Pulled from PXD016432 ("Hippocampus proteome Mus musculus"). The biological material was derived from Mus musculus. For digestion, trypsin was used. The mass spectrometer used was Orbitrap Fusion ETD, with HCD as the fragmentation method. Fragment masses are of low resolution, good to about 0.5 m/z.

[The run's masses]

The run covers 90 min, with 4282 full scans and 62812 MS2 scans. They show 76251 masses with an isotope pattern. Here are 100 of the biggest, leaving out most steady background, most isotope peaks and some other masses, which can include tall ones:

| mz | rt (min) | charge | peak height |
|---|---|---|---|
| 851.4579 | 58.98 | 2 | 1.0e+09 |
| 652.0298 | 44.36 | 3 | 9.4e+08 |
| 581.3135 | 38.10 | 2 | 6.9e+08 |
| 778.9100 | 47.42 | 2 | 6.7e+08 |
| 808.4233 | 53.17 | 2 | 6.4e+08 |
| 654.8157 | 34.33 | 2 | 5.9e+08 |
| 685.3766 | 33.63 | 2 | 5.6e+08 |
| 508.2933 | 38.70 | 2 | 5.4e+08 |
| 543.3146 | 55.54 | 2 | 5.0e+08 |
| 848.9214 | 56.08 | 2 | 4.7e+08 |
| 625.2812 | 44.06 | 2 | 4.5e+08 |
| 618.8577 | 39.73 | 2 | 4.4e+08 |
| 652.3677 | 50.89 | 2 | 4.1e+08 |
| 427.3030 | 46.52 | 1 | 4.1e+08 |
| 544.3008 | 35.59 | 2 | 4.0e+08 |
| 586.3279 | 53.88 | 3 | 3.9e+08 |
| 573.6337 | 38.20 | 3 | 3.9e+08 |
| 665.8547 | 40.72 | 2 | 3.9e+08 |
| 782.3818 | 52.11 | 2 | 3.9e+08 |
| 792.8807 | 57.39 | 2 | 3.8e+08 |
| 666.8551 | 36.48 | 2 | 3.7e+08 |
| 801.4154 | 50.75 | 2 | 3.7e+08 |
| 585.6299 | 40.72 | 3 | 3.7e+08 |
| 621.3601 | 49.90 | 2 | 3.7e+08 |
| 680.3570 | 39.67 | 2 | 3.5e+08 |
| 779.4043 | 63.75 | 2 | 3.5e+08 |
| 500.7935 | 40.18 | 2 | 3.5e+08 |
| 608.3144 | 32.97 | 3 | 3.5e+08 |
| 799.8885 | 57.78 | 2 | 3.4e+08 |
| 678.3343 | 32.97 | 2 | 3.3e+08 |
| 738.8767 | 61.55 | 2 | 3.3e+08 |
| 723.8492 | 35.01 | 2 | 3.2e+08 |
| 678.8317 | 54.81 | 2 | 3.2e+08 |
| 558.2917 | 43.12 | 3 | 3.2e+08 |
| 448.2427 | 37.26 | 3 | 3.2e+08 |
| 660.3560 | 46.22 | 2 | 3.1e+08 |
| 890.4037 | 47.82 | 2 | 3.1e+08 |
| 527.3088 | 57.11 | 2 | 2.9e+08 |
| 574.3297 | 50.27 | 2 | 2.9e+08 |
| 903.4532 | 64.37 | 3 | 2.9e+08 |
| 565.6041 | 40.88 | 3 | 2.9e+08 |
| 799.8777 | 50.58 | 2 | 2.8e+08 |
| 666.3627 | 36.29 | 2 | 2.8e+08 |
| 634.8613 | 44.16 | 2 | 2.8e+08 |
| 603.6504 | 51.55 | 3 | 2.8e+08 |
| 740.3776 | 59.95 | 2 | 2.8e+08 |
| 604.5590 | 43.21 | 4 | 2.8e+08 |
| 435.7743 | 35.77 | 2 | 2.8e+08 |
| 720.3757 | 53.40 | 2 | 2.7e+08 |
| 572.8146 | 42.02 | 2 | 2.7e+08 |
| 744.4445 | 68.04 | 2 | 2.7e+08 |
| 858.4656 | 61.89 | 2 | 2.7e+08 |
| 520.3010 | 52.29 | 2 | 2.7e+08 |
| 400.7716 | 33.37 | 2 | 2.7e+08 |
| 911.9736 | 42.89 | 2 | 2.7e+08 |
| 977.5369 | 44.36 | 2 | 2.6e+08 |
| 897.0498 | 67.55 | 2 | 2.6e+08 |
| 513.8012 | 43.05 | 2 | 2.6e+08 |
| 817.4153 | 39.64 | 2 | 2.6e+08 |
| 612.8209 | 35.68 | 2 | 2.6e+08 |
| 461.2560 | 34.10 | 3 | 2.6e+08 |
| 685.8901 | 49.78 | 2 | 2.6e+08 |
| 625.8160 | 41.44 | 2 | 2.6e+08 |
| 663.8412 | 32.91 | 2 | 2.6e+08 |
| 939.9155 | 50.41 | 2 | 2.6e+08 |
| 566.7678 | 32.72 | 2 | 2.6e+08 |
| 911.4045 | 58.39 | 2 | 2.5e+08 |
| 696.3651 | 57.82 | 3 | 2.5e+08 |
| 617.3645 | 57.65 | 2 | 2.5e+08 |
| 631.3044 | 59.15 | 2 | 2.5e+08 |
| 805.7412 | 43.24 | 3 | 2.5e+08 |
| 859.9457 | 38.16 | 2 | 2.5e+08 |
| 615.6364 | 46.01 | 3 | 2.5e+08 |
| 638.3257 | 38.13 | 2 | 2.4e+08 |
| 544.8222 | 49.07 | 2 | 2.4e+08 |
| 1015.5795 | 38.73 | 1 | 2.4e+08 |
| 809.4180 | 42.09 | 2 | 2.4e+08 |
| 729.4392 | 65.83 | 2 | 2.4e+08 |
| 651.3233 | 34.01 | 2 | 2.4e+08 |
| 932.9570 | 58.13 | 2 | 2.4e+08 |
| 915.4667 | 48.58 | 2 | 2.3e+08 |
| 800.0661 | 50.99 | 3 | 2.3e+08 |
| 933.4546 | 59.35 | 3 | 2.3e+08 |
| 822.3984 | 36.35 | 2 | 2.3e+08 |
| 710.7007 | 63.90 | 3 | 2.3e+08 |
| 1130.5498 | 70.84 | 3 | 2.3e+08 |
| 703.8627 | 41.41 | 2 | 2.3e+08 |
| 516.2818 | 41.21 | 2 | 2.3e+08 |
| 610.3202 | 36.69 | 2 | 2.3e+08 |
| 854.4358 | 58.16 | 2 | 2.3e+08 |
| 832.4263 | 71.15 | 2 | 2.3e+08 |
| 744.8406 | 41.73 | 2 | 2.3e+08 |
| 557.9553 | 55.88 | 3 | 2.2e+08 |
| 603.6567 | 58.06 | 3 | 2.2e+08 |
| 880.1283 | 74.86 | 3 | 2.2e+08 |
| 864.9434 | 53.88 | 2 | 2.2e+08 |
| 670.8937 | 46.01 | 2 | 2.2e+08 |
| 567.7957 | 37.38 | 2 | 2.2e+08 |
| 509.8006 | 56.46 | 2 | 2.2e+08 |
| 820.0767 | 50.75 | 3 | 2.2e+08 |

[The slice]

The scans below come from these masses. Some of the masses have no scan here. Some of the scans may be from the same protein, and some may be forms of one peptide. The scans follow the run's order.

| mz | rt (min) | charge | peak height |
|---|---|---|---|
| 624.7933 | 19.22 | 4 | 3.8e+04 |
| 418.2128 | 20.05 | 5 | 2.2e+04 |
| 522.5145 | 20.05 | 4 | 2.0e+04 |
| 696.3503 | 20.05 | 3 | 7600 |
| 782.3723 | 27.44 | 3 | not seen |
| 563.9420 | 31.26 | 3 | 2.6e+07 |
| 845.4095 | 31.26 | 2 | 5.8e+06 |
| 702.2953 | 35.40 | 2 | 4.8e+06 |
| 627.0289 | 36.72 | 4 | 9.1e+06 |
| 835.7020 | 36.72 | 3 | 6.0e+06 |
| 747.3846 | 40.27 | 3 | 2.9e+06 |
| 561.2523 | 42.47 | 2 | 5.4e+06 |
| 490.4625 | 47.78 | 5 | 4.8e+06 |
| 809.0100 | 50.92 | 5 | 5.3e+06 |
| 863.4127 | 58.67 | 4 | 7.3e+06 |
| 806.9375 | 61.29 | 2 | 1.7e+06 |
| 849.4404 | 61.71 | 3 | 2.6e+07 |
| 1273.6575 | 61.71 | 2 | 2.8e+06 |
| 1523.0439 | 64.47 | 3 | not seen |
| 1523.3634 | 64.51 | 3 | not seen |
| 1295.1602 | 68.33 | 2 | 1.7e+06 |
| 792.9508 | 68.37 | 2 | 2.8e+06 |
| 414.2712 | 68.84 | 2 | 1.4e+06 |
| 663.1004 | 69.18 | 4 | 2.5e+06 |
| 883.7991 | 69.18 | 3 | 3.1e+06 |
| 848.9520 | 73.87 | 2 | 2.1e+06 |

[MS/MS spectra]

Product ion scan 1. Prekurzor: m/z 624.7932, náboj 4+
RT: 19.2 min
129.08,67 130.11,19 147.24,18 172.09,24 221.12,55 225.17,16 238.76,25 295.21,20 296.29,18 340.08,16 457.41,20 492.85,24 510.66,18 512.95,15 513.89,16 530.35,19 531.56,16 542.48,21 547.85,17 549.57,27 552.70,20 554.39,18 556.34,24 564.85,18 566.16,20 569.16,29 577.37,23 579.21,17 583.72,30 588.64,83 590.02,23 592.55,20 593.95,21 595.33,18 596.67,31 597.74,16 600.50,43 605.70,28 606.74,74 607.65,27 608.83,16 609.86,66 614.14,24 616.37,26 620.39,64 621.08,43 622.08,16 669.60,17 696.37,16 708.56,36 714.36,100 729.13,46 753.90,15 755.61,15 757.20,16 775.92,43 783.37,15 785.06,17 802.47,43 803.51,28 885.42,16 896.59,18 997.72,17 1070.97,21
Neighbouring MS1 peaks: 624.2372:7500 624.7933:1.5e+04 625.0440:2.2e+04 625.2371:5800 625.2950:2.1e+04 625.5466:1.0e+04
Fragment ions: 129.08 [y1-H2O], 147.24 [y1], 172.09 [b1], 620.39 [precursor-H2O 4+], 714.36 [y19 3+], 729.13 [y13 2+], 755.61 [b13 2+], 775.92 [y21 3+], 802.47 [y7], 803.51 [y7 iso1], 896.59 [b16-H2O 2+], 1070.97 [y19 2+]
Sequences that fit: {"[Carbamyl]-QGKPEEEAKPDEQGQDEGKPEK": "80%"}

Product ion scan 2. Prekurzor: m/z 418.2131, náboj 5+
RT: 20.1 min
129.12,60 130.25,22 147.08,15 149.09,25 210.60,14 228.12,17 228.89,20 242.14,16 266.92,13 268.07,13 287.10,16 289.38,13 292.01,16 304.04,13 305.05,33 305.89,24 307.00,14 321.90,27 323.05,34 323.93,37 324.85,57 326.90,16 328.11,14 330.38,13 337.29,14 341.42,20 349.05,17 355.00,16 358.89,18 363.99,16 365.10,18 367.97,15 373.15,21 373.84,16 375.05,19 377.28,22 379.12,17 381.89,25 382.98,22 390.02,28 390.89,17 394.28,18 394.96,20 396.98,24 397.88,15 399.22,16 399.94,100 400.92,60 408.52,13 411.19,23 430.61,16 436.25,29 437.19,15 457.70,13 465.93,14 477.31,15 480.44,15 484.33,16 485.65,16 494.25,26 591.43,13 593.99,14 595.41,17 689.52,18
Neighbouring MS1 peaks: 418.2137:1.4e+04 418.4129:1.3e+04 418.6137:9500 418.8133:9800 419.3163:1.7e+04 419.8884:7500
Fragment ions: 129.12 [y1-H2O or b2 2+], 147.08 [y1], 305.05 [y3], 436.25 [y4], 689.52 [y12 2+]
Sequences that fit: {"KKEPQVSTTTHYNHMGTK": "99%"}

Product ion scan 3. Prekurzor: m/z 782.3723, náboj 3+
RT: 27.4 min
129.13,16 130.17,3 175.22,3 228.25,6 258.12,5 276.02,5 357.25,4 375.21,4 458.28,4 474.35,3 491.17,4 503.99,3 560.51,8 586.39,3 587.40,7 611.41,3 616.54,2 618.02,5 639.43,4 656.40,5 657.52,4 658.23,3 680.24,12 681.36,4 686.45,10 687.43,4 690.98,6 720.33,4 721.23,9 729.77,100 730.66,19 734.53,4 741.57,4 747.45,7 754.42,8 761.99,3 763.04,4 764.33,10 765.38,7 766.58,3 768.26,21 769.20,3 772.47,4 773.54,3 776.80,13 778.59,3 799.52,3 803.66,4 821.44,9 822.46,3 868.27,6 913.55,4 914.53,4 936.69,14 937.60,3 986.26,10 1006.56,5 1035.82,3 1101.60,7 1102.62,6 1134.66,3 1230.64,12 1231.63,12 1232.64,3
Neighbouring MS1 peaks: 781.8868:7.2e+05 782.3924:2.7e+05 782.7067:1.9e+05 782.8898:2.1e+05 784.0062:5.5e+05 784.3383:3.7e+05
Fragment ions: 129.13 [y1-H2O], 258.12 [b2-H2O], 276.02 [b2], 375.21 [b3], 474.35 [b4], 503.99 [y10 2+], 560.51 [y11 2+], 611.41 [b5], 618.02 [y12 2+], 763.04 [b13 2+], 764.33 [y7], 776.80 [precursor-H2O 3+], 803.66 [y15 2+], 821.44 [y8], 822.46 [y8 iso1], 936.69 [y17 2+], 986.26 [y18 2+], 1006.56 [y10]
Sequences that fit: {"[Carbamyl]-TMVVHEKQDDLGKGGNEESTK": "85%"}

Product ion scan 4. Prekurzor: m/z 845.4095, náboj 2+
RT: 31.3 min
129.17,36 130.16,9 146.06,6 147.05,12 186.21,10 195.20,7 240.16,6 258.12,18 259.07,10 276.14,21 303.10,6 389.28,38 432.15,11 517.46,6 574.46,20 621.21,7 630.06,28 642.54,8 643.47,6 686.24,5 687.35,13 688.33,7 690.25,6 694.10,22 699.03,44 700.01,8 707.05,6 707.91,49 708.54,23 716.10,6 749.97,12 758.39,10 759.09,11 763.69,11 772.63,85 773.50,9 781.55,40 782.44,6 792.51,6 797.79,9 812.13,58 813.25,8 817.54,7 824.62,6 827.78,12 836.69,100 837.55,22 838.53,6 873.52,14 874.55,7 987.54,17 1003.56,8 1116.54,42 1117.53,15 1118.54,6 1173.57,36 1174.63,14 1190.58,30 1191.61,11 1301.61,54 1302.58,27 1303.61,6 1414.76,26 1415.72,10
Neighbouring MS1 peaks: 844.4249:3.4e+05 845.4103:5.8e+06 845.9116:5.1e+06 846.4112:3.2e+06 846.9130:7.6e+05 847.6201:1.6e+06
Fragment ions: 129.17 [y1-H2O], 146.06 [a1], 147.05 [y1], 276.14 [y2], 303.10 [b2], 389.28 [y3], 432.15 [b3], 517.46 [y4], 574.46 [y5], 630.06 [y11 2+], 687.35 [b5], 688.33 [b5 iso1], 707.91 [b12 2+], 749.97 [y13-H2O 2+], 759.09 [y13 2+], 772.63 [b13 2+], 817.54 [y7], 836.69 [precursor-H2O 2+], 873.52 [b7], 874.55 [b7 iso1], 987.54 [b8], 1003.56 [y9], 1116.54 [b9], 1117.53 [b9 iso1], 1173.57 [b10], 1174.63 [b10 iso1], 1301.61 [b11], 1302.58 [b11 iso1], 1414.76 [b12], 1415.72 [b12 iso1]
Sequences that fit: {"[Acetyl]-MEEVRGENEGKLEK": "99%"}

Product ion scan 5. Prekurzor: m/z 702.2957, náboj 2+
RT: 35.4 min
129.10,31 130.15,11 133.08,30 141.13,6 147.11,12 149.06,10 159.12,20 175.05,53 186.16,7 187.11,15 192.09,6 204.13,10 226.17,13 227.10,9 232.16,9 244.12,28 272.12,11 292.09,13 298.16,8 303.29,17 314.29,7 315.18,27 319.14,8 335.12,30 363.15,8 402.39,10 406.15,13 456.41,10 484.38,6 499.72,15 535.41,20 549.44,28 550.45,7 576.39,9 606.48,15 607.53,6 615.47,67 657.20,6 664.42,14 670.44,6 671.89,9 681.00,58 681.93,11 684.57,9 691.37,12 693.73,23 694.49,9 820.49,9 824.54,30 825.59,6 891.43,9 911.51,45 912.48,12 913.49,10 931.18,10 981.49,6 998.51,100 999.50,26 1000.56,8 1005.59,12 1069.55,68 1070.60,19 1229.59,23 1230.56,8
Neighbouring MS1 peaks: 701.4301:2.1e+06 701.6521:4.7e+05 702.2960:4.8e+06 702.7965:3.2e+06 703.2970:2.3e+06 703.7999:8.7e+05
Fragment ions: 147.11 [a1], 175.05 [b1], 303.29 [y2], 335.12 [b2], 402.39 [y3], 406.15 [b3], 456.41 [y7 2+], 499.72 [y8 2+], 535.41 [y9 2+], 549.44 [y4], 550.45 [y4 iso1], 615.47 [y10 2+ or b10 2+], 664.42 [y5], 824.54 [y6], 825.59 [y6 iso1], 911.51 [y7], 912.48 [y7 iso1], 981.49 [y8-NH3], 998.51 [y8], 999.50 [y8 iso1], 1069.55 [y9], 1070.60 [y9 iso1], 1229.59 [y10], 1230.56 [y10 iso1]
Sequences that fit: {"[Carbamyl]-MC[Carbamidomethyl]ASSC[Carbamidomethyl]DFVKR": "90%"}

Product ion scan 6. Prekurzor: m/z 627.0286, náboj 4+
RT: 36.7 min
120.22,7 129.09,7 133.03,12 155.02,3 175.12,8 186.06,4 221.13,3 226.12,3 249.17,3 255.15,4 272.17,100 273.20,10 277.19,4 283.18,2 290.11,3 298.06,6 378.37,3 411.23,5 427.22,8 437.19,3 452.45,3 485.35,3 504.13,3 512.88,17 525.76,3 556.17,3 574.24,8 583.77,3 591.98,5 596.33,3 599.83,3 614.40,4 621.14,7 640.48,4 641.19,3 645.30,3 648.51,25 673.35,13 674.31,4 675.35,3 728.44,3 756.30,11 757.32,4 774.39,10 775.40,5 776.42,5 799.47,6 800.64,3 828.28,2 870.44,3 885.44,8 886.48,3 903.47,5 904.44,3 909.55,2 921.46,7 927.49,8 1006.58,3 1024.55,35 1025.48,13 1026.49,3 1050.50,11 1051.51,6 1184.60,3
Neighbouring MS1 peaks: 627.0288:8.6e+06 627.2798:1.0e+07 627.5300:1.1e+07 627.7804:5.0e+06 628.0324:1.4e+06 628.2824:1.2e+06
Fragment ions: 120.22 [immonium F], 133.03 [a1], 175.12 [y1], 255.15 [y2-NH3], 272.17 [y2], 298.06 [b2], 427.22 [b3], 525.76 [b8 2+], 574.24 [b4], 599.83 [y12 2+], 648.51 [y13 2+], 673.35 [b5], 674.31 [b5 iso1], 728.44 [y14 2+], 756.30 [b6-H2O], 757.32 [b6-H2O iso1], 774.39 [b6], 775.40 [b6 iso1], 885.44 [y8], 886.48 [y8 iso1], 903.47 [b7-H2O], 904.44 [b7-H2O iso1], 921.46 [b7], 1050.50 [b8], 1051.51 [b8 iso1]
Sequences that fit: {"C[Carbamidomethyl]HEFVTFEC[Carbamidomethyl]PGAGKGPQTDDPR": "99%"}

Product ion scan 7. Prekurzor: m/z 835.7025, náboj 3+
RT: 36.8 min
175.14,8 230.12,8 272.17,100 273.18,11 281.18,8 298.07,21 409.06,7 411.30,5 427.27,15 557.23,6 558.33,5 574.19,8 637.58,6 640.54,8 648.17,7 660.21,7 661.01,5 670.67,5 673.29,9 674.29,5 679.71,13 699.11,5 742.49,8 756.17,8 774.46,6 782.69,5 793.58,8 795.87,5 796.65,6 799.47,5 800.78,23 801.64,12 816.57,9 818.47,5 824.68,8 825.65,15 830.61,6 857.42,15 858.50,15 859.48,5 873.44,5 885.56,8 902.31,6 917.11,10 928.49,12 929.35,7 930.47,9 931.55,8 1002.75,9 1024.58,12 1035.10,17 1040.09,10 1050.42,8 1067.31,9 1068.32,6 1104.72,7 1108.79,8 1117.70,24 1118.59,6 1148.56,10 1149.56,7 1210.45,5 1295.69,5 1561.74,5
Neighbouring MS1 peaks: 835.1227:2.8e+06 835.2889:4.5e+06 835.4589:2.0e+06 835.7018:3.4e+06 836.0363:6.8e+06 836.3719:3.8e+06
Same neutral mass as scan 6, in a different charge state and at about the same time. Shared peaks include scan 6's b3, b4, b5, b6, b8, y1, y2 and y8.
Fragment ions: 175.14 [y1], 272.17 [y2], 298.07 [b2], 409.06 [b3-H2O], 427.27 [b3], 574.19 [b4], 673.29 [b5], 756.17 [b6-H2O], 774.46 [b6], 782.69 [y21 3+], 857.42 [y16-H2O 2+], 885.56 [y8], 917.11 [y17 2+], 1002.75 [b18 2+], 1040.09 [y19 2+], 1050.42 [b8], 1104.72 [y20 2+], 1117.70 [b20 2+], 1210.45 [b9], 1295.69 [y13]
Sequences that fit: {"C[Carbamidomethyl]HEFVTFEC[Carbamidomethyl]PGAGKGPQTDDPR": "99%"}

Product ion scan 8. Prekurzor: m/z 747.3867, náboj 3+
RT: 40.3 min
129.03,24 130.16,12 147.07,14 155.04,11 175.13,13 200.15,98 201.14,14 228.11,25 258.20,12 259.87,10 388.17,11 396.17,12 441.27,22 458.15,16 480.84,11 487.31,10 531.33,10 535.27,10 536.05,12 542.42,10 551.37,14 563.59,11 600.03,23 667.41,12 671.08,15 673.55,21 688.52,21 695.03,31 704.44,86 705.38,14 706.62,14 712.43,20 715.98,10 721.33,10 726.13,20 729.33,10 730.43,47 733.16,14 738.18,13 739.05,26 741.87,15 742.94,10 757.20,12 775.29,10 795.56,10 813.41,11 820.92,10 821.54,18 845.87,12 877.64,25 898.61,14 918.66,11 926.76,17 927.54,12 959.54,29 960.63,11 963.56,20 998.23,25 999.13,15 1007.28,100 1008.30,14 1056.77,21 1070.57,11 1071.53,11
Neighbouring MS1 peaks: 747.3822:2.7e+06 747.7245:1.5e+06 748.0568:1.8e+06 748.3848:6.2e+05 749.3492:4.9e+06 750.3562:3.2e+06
Fragment ions: 129.03 [b1 or y1-H2O], 147.07 [y1], 200.15 [a2], 228.11 [b2], 388.17 [b3], 487.31 [b4], 551.37 [y4], 671.08 [y12 2+], 688.52 [y5], 757.20 [y14 2+], 820.92 [y15 2+], 877.64 [y16 2+], 959.54 [y8], 960.63 [y8 iso1], 1007.28 [y18 2+], 1056.77 [y19 2+]
Sequences that fit: {"[Carbamidomethyl]-AVC[Carbamidomethyl]VLKGDGPVQGTIHFEQK": "75%"}

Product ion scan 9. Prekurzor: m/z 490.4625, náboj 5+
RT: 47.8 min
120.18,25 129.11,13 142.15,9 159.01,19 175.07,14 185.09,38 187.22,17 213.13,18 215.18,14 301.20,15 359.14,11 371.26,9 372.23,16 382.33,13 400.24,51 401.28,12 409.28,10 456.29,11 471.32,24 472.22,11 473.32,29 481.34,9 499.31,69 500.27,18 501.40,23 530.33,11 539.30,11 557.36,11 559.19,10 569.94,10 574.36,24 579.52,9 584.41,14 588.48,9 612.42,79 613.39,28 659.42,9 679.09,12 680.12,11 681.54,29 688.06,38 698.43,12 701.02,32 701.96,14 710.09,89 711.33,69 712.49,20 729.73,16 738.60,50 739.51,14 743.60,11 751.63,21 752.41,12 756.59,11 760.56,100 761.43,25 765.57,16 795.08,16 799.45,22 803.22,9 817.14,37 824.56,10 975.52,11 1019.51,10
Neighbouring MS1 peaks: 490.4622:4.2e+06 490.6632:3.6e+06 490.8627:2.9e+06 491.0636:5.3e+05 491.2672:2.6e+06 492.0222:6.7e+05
Fragment ions: 120.18 [immonium F], 175.07 [y1], 371.26 [b4], 481.34 [b5-H2O], 499.31 [b5], 500.27 [b5 iso1], 557.36 [y4], 612.42 [b6], 613.39 [b6 iso1], 975.52 [y17 2+]
Sequences that fit: {"QGQGQLVTC[Carbamidomethyl]SGAFK[Carbamyl]EGSLRIIR": "65%", "QGPHQPGLDPPKHRGDTASLLAR": "5%"}
More than one sequence is compatible with the scan.

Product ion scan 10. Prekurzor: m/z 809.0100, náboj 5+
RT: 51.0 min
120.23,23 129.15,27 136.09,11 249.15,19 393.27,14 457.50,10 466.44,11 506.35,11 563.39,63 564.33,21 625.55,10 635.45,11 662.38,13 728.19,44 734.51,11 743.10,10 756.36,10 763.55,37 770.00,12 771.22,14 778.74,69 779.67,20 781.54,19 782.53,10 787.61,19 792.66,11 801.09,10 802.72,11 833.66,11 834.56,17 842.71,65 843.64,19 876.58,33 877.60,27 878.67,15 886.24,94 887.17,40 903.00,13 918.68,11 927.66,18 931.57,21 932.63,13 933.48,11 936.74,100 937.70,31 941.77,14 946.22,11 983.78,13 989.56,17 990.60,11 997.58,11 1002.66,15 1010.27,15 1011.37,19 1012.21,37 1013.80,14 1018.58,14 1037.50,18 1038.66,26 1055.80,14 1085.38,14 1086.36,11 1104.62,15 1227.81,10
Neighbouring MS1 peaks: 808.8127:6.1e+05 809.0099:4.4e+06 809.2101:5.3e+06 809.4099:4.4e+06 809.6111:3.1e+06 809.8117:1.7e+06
Fragment ions: 120.23 [immonium F], 136.09 [immonium Y], 249.15 [a2], 393.27 [y3], 466.44 [y9 2+], 506.35 [y4], 563.39 [y5], 564.33 [y5 iso1], 635.45 [b5], 662.38 [y6], 728.19 [y14 2+], 763.55 [y7], 778.74 [y15 2+], 834.56 [y8], 842.71 [y16 2+], 876.58 [b7], 886.24 [y17 2+], 903.00 [b16 2+], 931.57 [y9], 932.63 [y9 iso1], 936.74 [y18 2+], 989.56 [b8], 990.60 [b8 iso1], 1002.66 [y10], 1010.27 [y19 2+], 1038.66 [y20 2+], 1055.80 [y30 3+], 1085.38 [b19 2+], 1104.62 [b9], 1227.81 [y12]
Sequences that fit: {"LYKDDQLLDDGKTLGEC[Carbamidomethyl]GFTSQTARPQAPATVGLAFR as its M+1 isotope": "90%"}

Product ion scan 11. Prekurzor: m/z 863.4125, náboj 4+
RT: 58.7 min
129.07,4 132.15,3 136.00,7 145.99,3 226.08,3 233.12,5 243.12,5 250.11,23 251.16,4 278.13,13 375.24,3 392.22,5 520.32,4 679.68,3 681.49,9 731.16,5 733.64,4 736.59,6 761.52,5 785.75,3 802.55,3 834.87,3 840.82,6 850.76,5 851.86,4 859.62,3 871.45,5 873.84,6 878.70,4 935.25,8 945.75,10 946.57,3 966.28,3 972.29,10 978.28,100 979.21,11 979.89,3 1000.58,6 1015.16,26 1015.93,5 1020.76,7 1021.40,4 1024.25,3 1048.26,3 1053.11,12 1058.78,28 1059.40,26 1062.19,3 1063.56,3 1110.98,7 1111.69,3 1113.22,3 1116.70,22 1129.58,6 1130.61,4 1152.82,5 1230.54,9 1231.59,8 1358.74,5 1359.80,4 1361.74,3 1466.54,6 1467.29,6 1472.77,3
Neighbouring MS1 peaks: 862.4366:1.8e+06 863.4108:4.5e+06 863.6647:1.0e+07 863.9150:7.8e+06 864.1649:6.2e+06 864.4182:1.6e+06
Fragment ions: 136.00 [immonium Y], 250.11 [a2], 278.13 [b2], 375.24 [b3-NH3], 392.22 [b3], 520.32 [b4], 736.59 [y11 2+], 871.45 [y6], 878.70 [y14 2+], 935.25 [y15 2+], 945.75 [y23 3+], 972.29 [y24-NH3 3+ or y24-H2O 3+], 978.28 [y24 3+], 1000.58 [y7], 1058.78 [y26 3+], 1110.98 [b19 2+], 1129.58 [y8], 1130.61 [y8 iso1], 1230.54 [y9], 1231.59 [y9 iso1], 1358.74 [y10], 1359.80 [y10 iso1]
Sequences that fit: {"NYNQPSEVTDRYDLGQVIKTEEFC[Carbamidomethyl]EIFR": "99%"}

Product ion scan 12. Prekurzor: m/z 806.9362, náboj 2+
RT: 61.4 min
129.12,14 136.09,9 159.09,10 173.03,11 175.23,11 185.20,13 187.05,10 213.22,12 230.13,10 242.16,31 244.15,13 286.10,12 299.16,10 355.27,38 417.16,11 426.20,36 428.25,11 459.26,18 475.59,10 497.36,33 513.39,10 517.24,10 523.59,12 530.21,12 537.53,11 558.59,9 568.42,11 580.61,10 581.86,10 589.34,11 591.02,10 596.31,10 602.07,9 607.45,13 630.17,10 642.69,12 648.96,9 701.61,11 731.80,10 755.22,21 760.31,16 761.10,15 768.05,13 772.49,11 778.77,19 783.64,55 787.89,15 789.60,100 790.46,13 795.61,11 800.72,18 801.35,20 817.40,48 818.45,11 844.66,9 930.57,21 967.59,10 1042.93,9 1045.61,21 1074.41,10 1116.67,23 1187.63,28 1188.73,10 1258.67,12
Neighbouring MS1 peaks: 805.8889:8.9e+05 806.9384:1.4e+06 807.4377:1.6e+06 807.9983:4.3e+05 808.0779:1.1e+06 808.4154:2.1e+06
Fragment ions: 175.23 [y1], 242.16 [b2], 355.27 [b3], 426.20 [b4], 459.26 [y4], 497.36 [b5], 523.59 [y10 2+], 530.21 [y5], 568.42 [b6], 760.31 [y7], 817.40 [y8], 818.45 [y8 iso1], 930.57 [y9], 1045.61 [y10], 1116.67 [y11], 1187.63 [y12], 1188.73 [y12 iso1], 1258.67 [y13]
Sequences that fit: {"[Carbamyl]-VVLAAADLGTEAGVQR": "90%"}

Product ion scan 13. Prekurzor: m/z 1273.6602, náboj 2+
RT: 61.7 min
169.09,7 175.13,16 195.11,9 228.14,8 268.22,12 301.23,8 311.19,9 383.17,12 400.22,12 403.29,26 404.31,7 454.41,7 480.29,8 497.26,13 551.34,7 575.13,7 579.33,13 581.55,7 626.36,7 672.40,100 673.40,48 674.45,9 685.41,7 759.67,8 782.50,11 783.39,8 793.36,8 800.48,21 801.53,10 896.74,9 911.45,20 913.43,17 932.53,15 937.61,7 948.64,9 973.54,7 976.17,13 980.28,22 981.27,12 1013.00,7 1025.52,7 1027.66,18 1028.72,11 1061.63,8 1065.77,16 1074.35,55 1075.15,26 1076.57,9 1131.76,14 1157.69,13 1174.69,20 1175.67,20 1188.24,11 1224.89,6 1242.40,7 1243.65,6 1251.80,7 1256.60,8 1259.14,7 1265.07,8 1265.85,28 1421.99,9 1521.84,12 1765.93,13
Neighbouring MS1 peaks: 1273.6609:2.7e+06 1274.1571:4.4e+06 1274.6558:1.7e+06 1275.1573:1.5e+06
Fragment ions: 175.13 [y1], 268.22 [b3-H2O], 383.17 [b4-NH3], 400.22 [b4], 403.29 [y3], 404.31 [y3 iso1], 480.29 [b5-NH3], 497.26 [b5], 579.33 [b6-NH3], 672.40 [y6], 673.40 [y6 iso1], 782.50 [b7], 800.48 [y7], 801.53 [y7 iso1], 913.43 [y8], 976.17 [y16 2+], 1025.52 [b9], 1027.66 [y9], 1028.72 [y9 iso1], 1074.35 [y18 2+], 1157.69 [y10-NH3], 1174.69 [y10], 1256.60 [b11-NH3], 1521.84 [y13]
Sequences that fit: {"ATLNPVWNETFVFNLKPGDVER": "99%"}

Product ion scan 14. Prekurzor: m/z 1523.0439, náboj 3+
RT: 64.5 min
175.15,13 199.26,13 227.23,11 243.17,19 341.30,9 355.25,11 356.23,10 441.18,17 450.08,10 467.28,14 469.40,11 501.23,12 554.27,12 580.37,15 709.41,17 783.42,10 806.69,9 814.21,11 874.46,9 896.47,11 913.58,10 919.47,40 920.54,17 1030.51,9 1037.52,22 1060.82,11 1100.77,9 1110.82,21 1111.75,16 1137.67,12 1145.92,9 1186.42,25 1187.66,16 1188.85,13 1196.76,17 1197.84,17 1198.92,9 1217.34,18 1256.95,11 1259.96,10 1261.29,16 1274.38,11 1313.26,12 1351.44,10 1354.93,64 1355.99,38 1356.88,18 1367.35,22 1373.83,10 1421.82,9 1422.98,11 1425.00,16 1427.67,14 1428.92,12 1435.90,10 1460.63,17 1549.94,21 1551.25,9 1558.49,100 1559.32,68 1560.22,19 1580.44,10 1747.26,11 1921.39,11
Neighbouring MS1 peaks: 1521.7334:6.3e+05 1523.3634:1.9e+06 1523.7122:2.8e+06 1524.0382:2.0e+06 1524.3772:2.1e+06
Fragment ions: 175.15 [y1], 199.26 [a2], 227.23 [b2], 341.30 [b3], 467.28 [y3], 469.40 [b4], 580.37 [y4], 709.41 [y5], 896.47 [b8-NH3], 913.58 [b8], 919.47 [y7], 920.54 [y7 iso1], 1196.76 [y9], 1217.34 [y19 2+], 1274.38 [y20 2+], 1367.35 [y22 2+ or y34 3+], 1425.00 [y23 2+], 1427.67 [y11], 1460.63 [y24 2+], 1558.49 [y26 2+]
Sequences that fit: {"LLNQEEGEYYNVPVADADNC[Carbamidomethyl]SLLQKFEAC[Carbamidomethyl]NYPLELYER": "99%"}

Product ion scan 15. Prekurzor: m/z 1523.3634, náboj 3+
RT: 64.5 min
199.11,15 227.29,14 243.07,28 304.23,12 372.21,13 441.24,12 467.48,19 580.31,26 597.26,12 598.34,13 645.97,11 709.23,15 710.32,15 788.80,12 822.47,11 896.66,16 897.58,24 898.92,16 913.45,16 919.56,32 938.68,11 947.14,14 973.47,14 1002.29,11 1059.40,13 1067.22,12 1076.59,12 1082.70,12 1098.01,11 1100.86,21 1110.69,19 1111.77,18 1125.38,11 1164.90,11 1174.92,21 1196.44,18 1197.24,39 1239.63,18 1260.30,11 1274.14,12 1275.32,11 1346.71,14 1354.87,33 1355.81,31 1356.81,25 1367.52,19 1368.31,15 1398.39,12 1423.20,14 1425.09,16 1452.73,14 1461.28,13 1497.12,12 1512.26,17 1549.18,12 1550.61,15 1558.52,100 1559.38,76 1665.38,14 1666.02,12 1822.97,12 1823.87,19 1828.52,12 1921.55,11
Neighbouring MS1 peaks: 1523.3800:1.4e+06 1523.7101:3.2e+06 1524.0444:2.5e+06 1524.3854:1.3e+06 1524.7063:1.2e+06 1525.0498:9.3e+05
Fragment ions: 199.11 [a2], 227.29 [b2], 304.23 [y2], 467.48 [y3], 580.31 [y4], 598.34 [b5], 709.23 [y5], 822.47 [y6], 913.45 [b8], 919.56 [y7], 1059.40 [b9-NH3 or b19-H2O 2+], 1076.59 [b9], 1082.70 [y8], 1110.69 [y28 3+], 1196.44 [y9], 1239.63 [b10], 1367.52 [y34 3+ or y22 2+], 1452.73 [b12], 1558.52 [y26 2+], 1665.38 [y28 2+], 1828.52 [y30 2+], 1921.55 [y32 2+ or b33-H2O 2+]
Sequences that fit: {"LLNQEEGEYYNVPVADADN[Deamidated]C[Carbamidomethyl]SLLQKFEAC[Carbamidomethyl]NYPLELYER": "45%", "LLNQEEGEYYNVPVADADNC[Carbamidomethyl]SLLQ[Deamidated]KFEAC[Carbamidomethyl]NYPLELYER": "35%"}
The peaks do not settle the modification site.

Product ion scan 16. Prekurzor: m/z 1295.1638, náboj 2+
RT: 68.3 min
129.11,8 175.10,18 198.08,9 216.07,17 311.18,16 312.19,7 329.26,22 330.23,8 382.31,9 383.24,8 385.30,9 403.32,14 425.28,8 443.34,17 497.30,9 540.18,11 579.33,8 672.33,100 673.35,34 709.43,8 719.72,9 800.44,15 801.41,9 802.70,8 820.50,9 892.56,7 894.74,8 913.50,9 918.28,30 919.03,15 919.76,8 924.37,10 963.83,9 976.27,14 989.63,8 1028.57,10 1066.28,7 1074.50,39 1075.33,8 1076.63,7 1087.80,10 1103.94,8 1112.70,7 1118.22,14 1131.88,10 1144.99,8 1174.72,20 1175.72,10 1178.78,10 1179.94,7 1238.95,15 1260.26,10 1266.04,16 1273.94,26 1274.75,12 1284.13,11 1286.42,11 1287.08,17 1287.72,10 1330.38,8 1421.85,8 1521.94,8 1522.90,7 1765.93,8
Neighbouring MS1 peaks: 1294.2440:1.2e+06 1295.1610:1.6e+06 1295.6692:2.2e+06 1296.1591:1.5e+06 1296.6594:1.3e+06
Compared with scan 13, the neutral mass is about 43.01 Da heavier. Recurring here: scan 13's y3, y6, y7, y8, y10, y13, y16 2+ and y18 2+. Shifted by that mass: that scan's b4 to 443.34, b5 to 540.18.
Fragment ions: 175.10 [y1], 198.08 [b2-H2O], 216.07 [b2], 311.18 [b3-H2O], 329.26 [b3], 385.30 [y3-H2O], 403.32 [y3], 425.28 [b4-H2O], 443.34 [b4], 540.18 [b5], 672.33 [y6], 673.35 [y6 iso1], 800.44 [y7], 801.41 [y7 iso1], 913.50 [y8], 976.27 [y16 2+], 1074.50 [y18 2+], 1174.72 [y10], 1175.72 [y10 iso1], 1178.78 [y20-H2O 2+], 1273.94 [y11], 1274.75 [y11 iso1], 1286.42 [precursor-H2O 2+], 1287.08 [precursor-NH3 2+], 1521.94 [y13], 1522.90 [y13 iso1]
Sequences that fit: {"[Carbamyl]-ATLNPVWNETFVFNLKPGDVER": "90%"}

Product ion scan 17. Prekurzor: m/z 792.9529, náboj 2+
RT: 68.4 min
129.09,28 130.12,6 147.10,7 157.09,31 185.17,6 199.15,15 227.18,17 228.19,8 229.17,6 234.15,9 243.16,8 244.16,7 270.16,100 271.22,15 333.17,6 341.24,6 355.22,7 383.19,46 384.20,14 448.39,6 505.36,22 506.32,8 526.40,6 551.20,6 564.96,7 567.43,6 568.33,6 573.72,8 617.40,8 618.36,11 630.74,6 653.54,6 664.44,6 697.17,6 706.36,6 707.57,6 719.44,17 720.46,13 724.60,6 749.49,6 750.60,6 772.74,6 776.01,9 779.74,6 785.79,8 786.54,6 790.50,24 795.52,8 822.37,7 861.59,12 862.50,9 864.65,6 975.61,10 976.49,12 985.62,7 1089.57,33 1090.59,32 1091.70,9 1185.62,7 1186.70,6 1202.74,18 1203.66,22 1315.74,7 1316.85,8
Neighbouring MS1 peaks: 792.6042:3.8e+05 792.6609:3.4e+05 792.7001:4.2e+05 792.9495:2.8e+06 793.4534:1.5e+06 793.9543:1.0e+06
Fragment ions: 129.09 [a1 or y1-H2O], 147.10 [y1], 157.09 [b1], 234.15 [y2], 270.16 [b2], 333.17 [y3], 355.22 [a3], 383.19 [b3], 384.20 [b3 iso1], 448.39 [y4], 505.36 [y5], 506.32 [y5 iso1], 618.36 [y6], 706.36 [b6-H2O], 719.44 [y7], 724.60 [b6], 790.50 [y8], 795.52 [b7], 861.59 [y9], 975.61 [y10], 1089.57 [y11], 1185.62 [y12-NH3], 1186.70 [y12-NH3 iso1], 1202.74 [y12], 1315.74 [y13]
Sequences that fit: {"[Carbamyl]-LLLINNAATLGDVSK": "90%"}

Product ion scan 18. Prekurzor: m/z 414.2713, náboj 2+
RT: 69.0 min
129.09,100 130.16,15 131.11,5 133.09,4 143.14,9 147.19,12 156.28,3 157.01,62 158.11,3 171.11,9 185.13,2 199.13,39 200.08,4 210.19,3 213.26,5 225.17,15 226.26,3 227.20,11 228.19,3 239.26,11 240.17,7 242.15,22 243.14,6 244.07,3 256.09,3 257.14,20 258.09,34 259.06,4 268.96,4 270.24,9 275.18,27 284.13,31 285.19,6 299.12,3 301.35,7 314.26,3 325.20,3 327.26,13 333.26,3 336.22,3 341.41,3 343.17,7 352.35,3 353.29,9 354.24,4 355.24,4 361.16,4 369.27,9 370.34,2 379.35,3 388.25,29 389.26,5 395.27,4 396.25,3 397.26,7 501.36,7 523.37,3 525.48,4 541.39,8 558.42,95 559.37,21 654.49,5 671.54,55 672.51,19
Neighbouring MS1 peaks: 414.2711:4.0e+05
Fragment ions: 129.09 [a1 or y1-H2O], 147.19 [y1], 157.01 [b1], 242.15 [a2], 257.14 [y2-H2O], 270.24 [b2], 275.18 [y2], 327.26 [b3], 388.25 [y3], 389.26 [y3 iso1], 501.36 [y4], 541.39 [y5-NH3], 558.42 [y5], 559.37 [y5 iso1], 654.49 [y6-NH3], 671.54 [y6], 672.51 [y6 iso1]
Sequences that fit: {"[Carbamyl]-LLGLLQK": "85%"}

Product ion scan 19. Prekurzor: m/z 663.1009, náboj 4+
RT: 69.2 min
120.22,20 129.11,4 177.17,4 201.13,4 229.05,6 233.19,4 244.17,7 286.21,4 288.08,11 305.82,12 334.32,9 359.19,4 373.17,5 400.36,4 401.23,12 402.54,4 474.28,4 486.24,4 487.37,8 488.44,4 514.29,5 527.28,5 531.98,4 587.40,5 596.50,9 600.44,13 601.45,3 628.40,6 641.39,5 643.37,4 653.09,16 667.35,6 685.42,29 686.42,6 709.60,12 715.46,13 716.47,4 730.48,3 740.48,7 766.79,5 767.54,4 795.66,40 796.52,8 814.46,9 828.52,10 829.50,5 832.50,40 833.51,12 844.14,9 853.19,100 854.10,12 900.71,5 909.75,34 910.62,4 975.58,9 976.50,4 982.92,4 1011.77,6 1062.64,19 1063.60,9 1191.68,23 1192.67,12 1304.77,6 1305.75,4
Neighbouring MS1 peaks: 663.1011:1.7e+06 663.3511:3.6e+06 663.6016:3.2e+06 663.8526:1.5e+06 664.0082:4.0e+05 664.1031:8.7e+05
Fragment ions: 120.22 [immonium F], 129.11 [y1-H2O], 244.17 [y2], 305.82 [b6-H2O 2+], 334.32 [b7-H2O 2+], 359.19 [b3], 400.36 [y3], 487.37 [y4], 527.28 [b5], 531.98 [y9 2+], 596.50 [y10 2+], 600.44 [y5], 601.45 [y5 iso1], 628.40 [b6], 653.09 [y11 2+], 667.35 [b7-H2O], 685.42 [b7], 686.42 [b7 iso1], 709.60 [y12 2+], 715.46 [y6], 716.47 [y6 iso1], 795.66 [y14 2+], 814.46 [b8-H2O], 828.52 [y7], 829.50 [y7 iso1], 832.50 [b8], 833.51 [b8 iso1], 844.14 [y15-H2O 2+], 853.19 [y15 2+], 900.71 [y16-H2O 2+], 909.75 [y16 2+], 975.58 [y8], 976.50 [y8 iso1], 1011.77 [y18 2+], 1062.64 [y9], 1063.60 [y9 iso1], 1191.68 [y10], 1192.67 [y10 iso1], 1304.77 [y11], 1305.75 [y11 iso1]
Sequences that fit: {"KTEPATGFIDGDLIESFLDISRPK": "99%"}

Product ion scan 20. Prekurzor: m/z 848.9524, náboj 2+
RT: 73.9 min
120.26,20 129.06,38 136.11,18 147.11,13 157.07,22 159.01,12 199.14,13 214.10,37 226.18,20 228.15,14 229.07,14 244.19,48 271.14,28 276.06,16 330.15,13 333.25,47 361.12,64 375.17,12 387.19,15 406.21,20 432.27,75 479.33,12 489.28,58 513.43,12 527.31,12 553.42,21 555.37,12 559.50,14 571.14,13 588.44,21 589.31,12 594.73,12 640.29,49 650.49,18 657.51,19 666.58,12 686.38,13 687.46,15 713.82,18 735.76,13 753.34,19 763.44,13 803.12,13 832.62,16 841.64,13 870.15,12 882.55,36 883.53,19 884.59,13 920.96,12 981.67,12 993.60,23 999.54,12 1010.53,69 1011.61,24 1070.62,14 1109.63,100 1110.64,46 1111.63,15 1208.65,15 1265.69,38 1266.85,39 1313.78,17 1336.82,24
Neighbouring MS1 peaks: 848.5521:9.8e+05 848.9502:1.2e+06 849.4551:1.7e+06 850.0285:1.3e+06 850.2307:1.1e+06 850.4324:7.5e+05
Fragment ions: 129.06 [a1], 147.11 [y1], 157.07 [b1], 214.10 [b2], 333.25 [a3], 361.12 [b3], 406.21 [y4], 432.27 [b4], 489.28 [b5], 553.42 [y5], 555.37 [y10 2+], 588.44 [b6], 640.29 [y6], 687.46 [b7], 753.34 [y7], 882.55 [y8], 883.53 [y8 iso1], 1010.53 [y9], 1011.61 [y9 iso1], 1109.63 [y10], 1110.64 [y10 iso1], 1208.65 [y11], 1265.69 [y12], 1336.82 [y13]
Sequences that fit: {"[Carbamyl]-LGFAGVVQEISFGTTK": "90%"}

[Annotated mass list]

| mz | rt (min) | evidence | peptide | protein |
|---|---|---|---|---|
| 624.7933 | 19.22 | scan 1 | [Carbamyl]-QGKPEEEAKPDEQGQDEGKPEK (uncertain) | Tceal3, if the peptide is right |
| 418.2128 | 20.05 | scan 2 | KKEPQVSTTTHYNHMGTK | Ptprz1 |
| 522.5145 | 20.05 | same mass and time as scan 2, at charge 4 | KKEPQVSTTTHYNHMGTK | Ptprz1 |
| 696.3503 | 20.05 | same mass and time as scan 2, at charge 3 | KKEPQVSTTTHYNHMGTK | Ptprz1 |
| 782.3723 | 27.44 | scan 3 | [Carbamyl]-TMVVHEKQDDLGKGGNEESTK | Sod1 |
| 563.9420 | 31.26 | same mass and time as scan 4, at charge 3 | [Acetyl]-MEEVRGENEGKLEK | Tceal3 |
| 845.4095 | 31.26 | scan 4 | [Acetyl]-MEEVRGENEGKLEK | Tceal3 |
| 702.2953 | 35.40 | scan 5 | [Carbamyl]-MC[Carbamidomethyl]ASSC[Carbamidomethyl]DFVKR | Ly6h |
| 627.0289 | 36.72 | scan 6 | C[Carbamidomethyl]HEFVTFEC[Carbamidomethyl]PGAGKGPQTDDPR | Prkcg |
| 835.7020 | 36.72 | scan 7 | C[Carbamidomethyl]HEFVTFEC[Carbamidomethyl]PGAGKGPQTDDPR | Prkcg |
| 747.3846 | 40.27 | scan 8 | [Carbamidomethyl]-AVC[Carbamidomethyl]VLKGDGPVQGTIHFEQK (uncertain) | Sod1, if the peptide is right |
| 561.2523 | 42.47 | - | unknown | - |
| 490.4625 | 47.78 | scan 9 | QGQGQLVTC[Carbamidomethyl]SGAFK[Carbamyl]EGSLRIIR (uncertain) | Ddb1, if the peptide is right |
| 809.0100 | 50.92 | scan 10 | LYKDDQLLDDGKTLGEC[Carbamidomethyl]GFTSQTARPQAPATVGLAFR as its M+1 isotope | Elob |
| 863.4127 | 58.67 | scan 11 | NYNQPSEVTDRYDLGQVIKTEEFC[Carbamidomethyl]EIFR | Camkv |
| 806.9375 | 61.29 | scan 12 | [Carbamyl]-VVLAAADLGTEAGVQR | Spr |
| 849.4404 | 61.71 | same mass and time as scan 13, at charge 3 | ATLNPVWNETFVFNLKPGDVER | Prkcg |
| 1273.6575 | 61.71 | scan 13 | ATLNPVWNETFVFNLKPGDVER | Prkcg |
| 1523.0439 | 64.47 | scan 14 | LLNQEEGEYYNVPVADADNC[Carbamidomethyl]SLLQKFEAC[Carbamidomethyl]NYPLELYER | Prkcg |
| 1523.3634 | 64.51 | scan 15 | LLNQEEGEYYNVPVADADN[Deamidated]C[Carbamidomethyl]SLLQKFEAC[Carbamidomethyl]NYPLELYER (only a guess) | Prkcg, if the peptide is right |
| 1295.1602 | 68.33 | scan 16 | [Carbamyl]-ATLNPVWNETFVFNLKPGDVER | Prkcg |
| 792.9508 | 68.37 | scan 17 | [Carbamyl]-LLLINNAATLGDVSK | Spr |
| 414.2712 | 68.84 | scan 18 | [Carbamyl]-LLGLLQK | Spr |
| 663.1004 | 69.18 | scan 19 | KTEPATGFIDGDLIESFLDISRPK | Ddb1 |
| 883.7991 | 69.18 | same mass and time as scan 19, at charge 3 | KTEPATGFIDGDLIESFLDISRPK | Ddb1 |
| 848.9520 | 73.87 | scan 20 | [Carbamyl]-LGFAGVVQEISFGTTK | Cct5 |

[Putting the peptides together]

- Scans 6, 7, 13, 14 and 16: 3 peptides of Protein kinase C gamma type (Prkcg, P63318). These scans cover residues 77-98, 217-238 and 277-314 of its 697 residues. Scan 15 may belong here too.
- Scans 12, 17 and 18: 3 peptides of Sepiapterin reductase (Spr, Q64105). These scans cover residues 64-79, 96-110 and 242-248 of its 261 residues.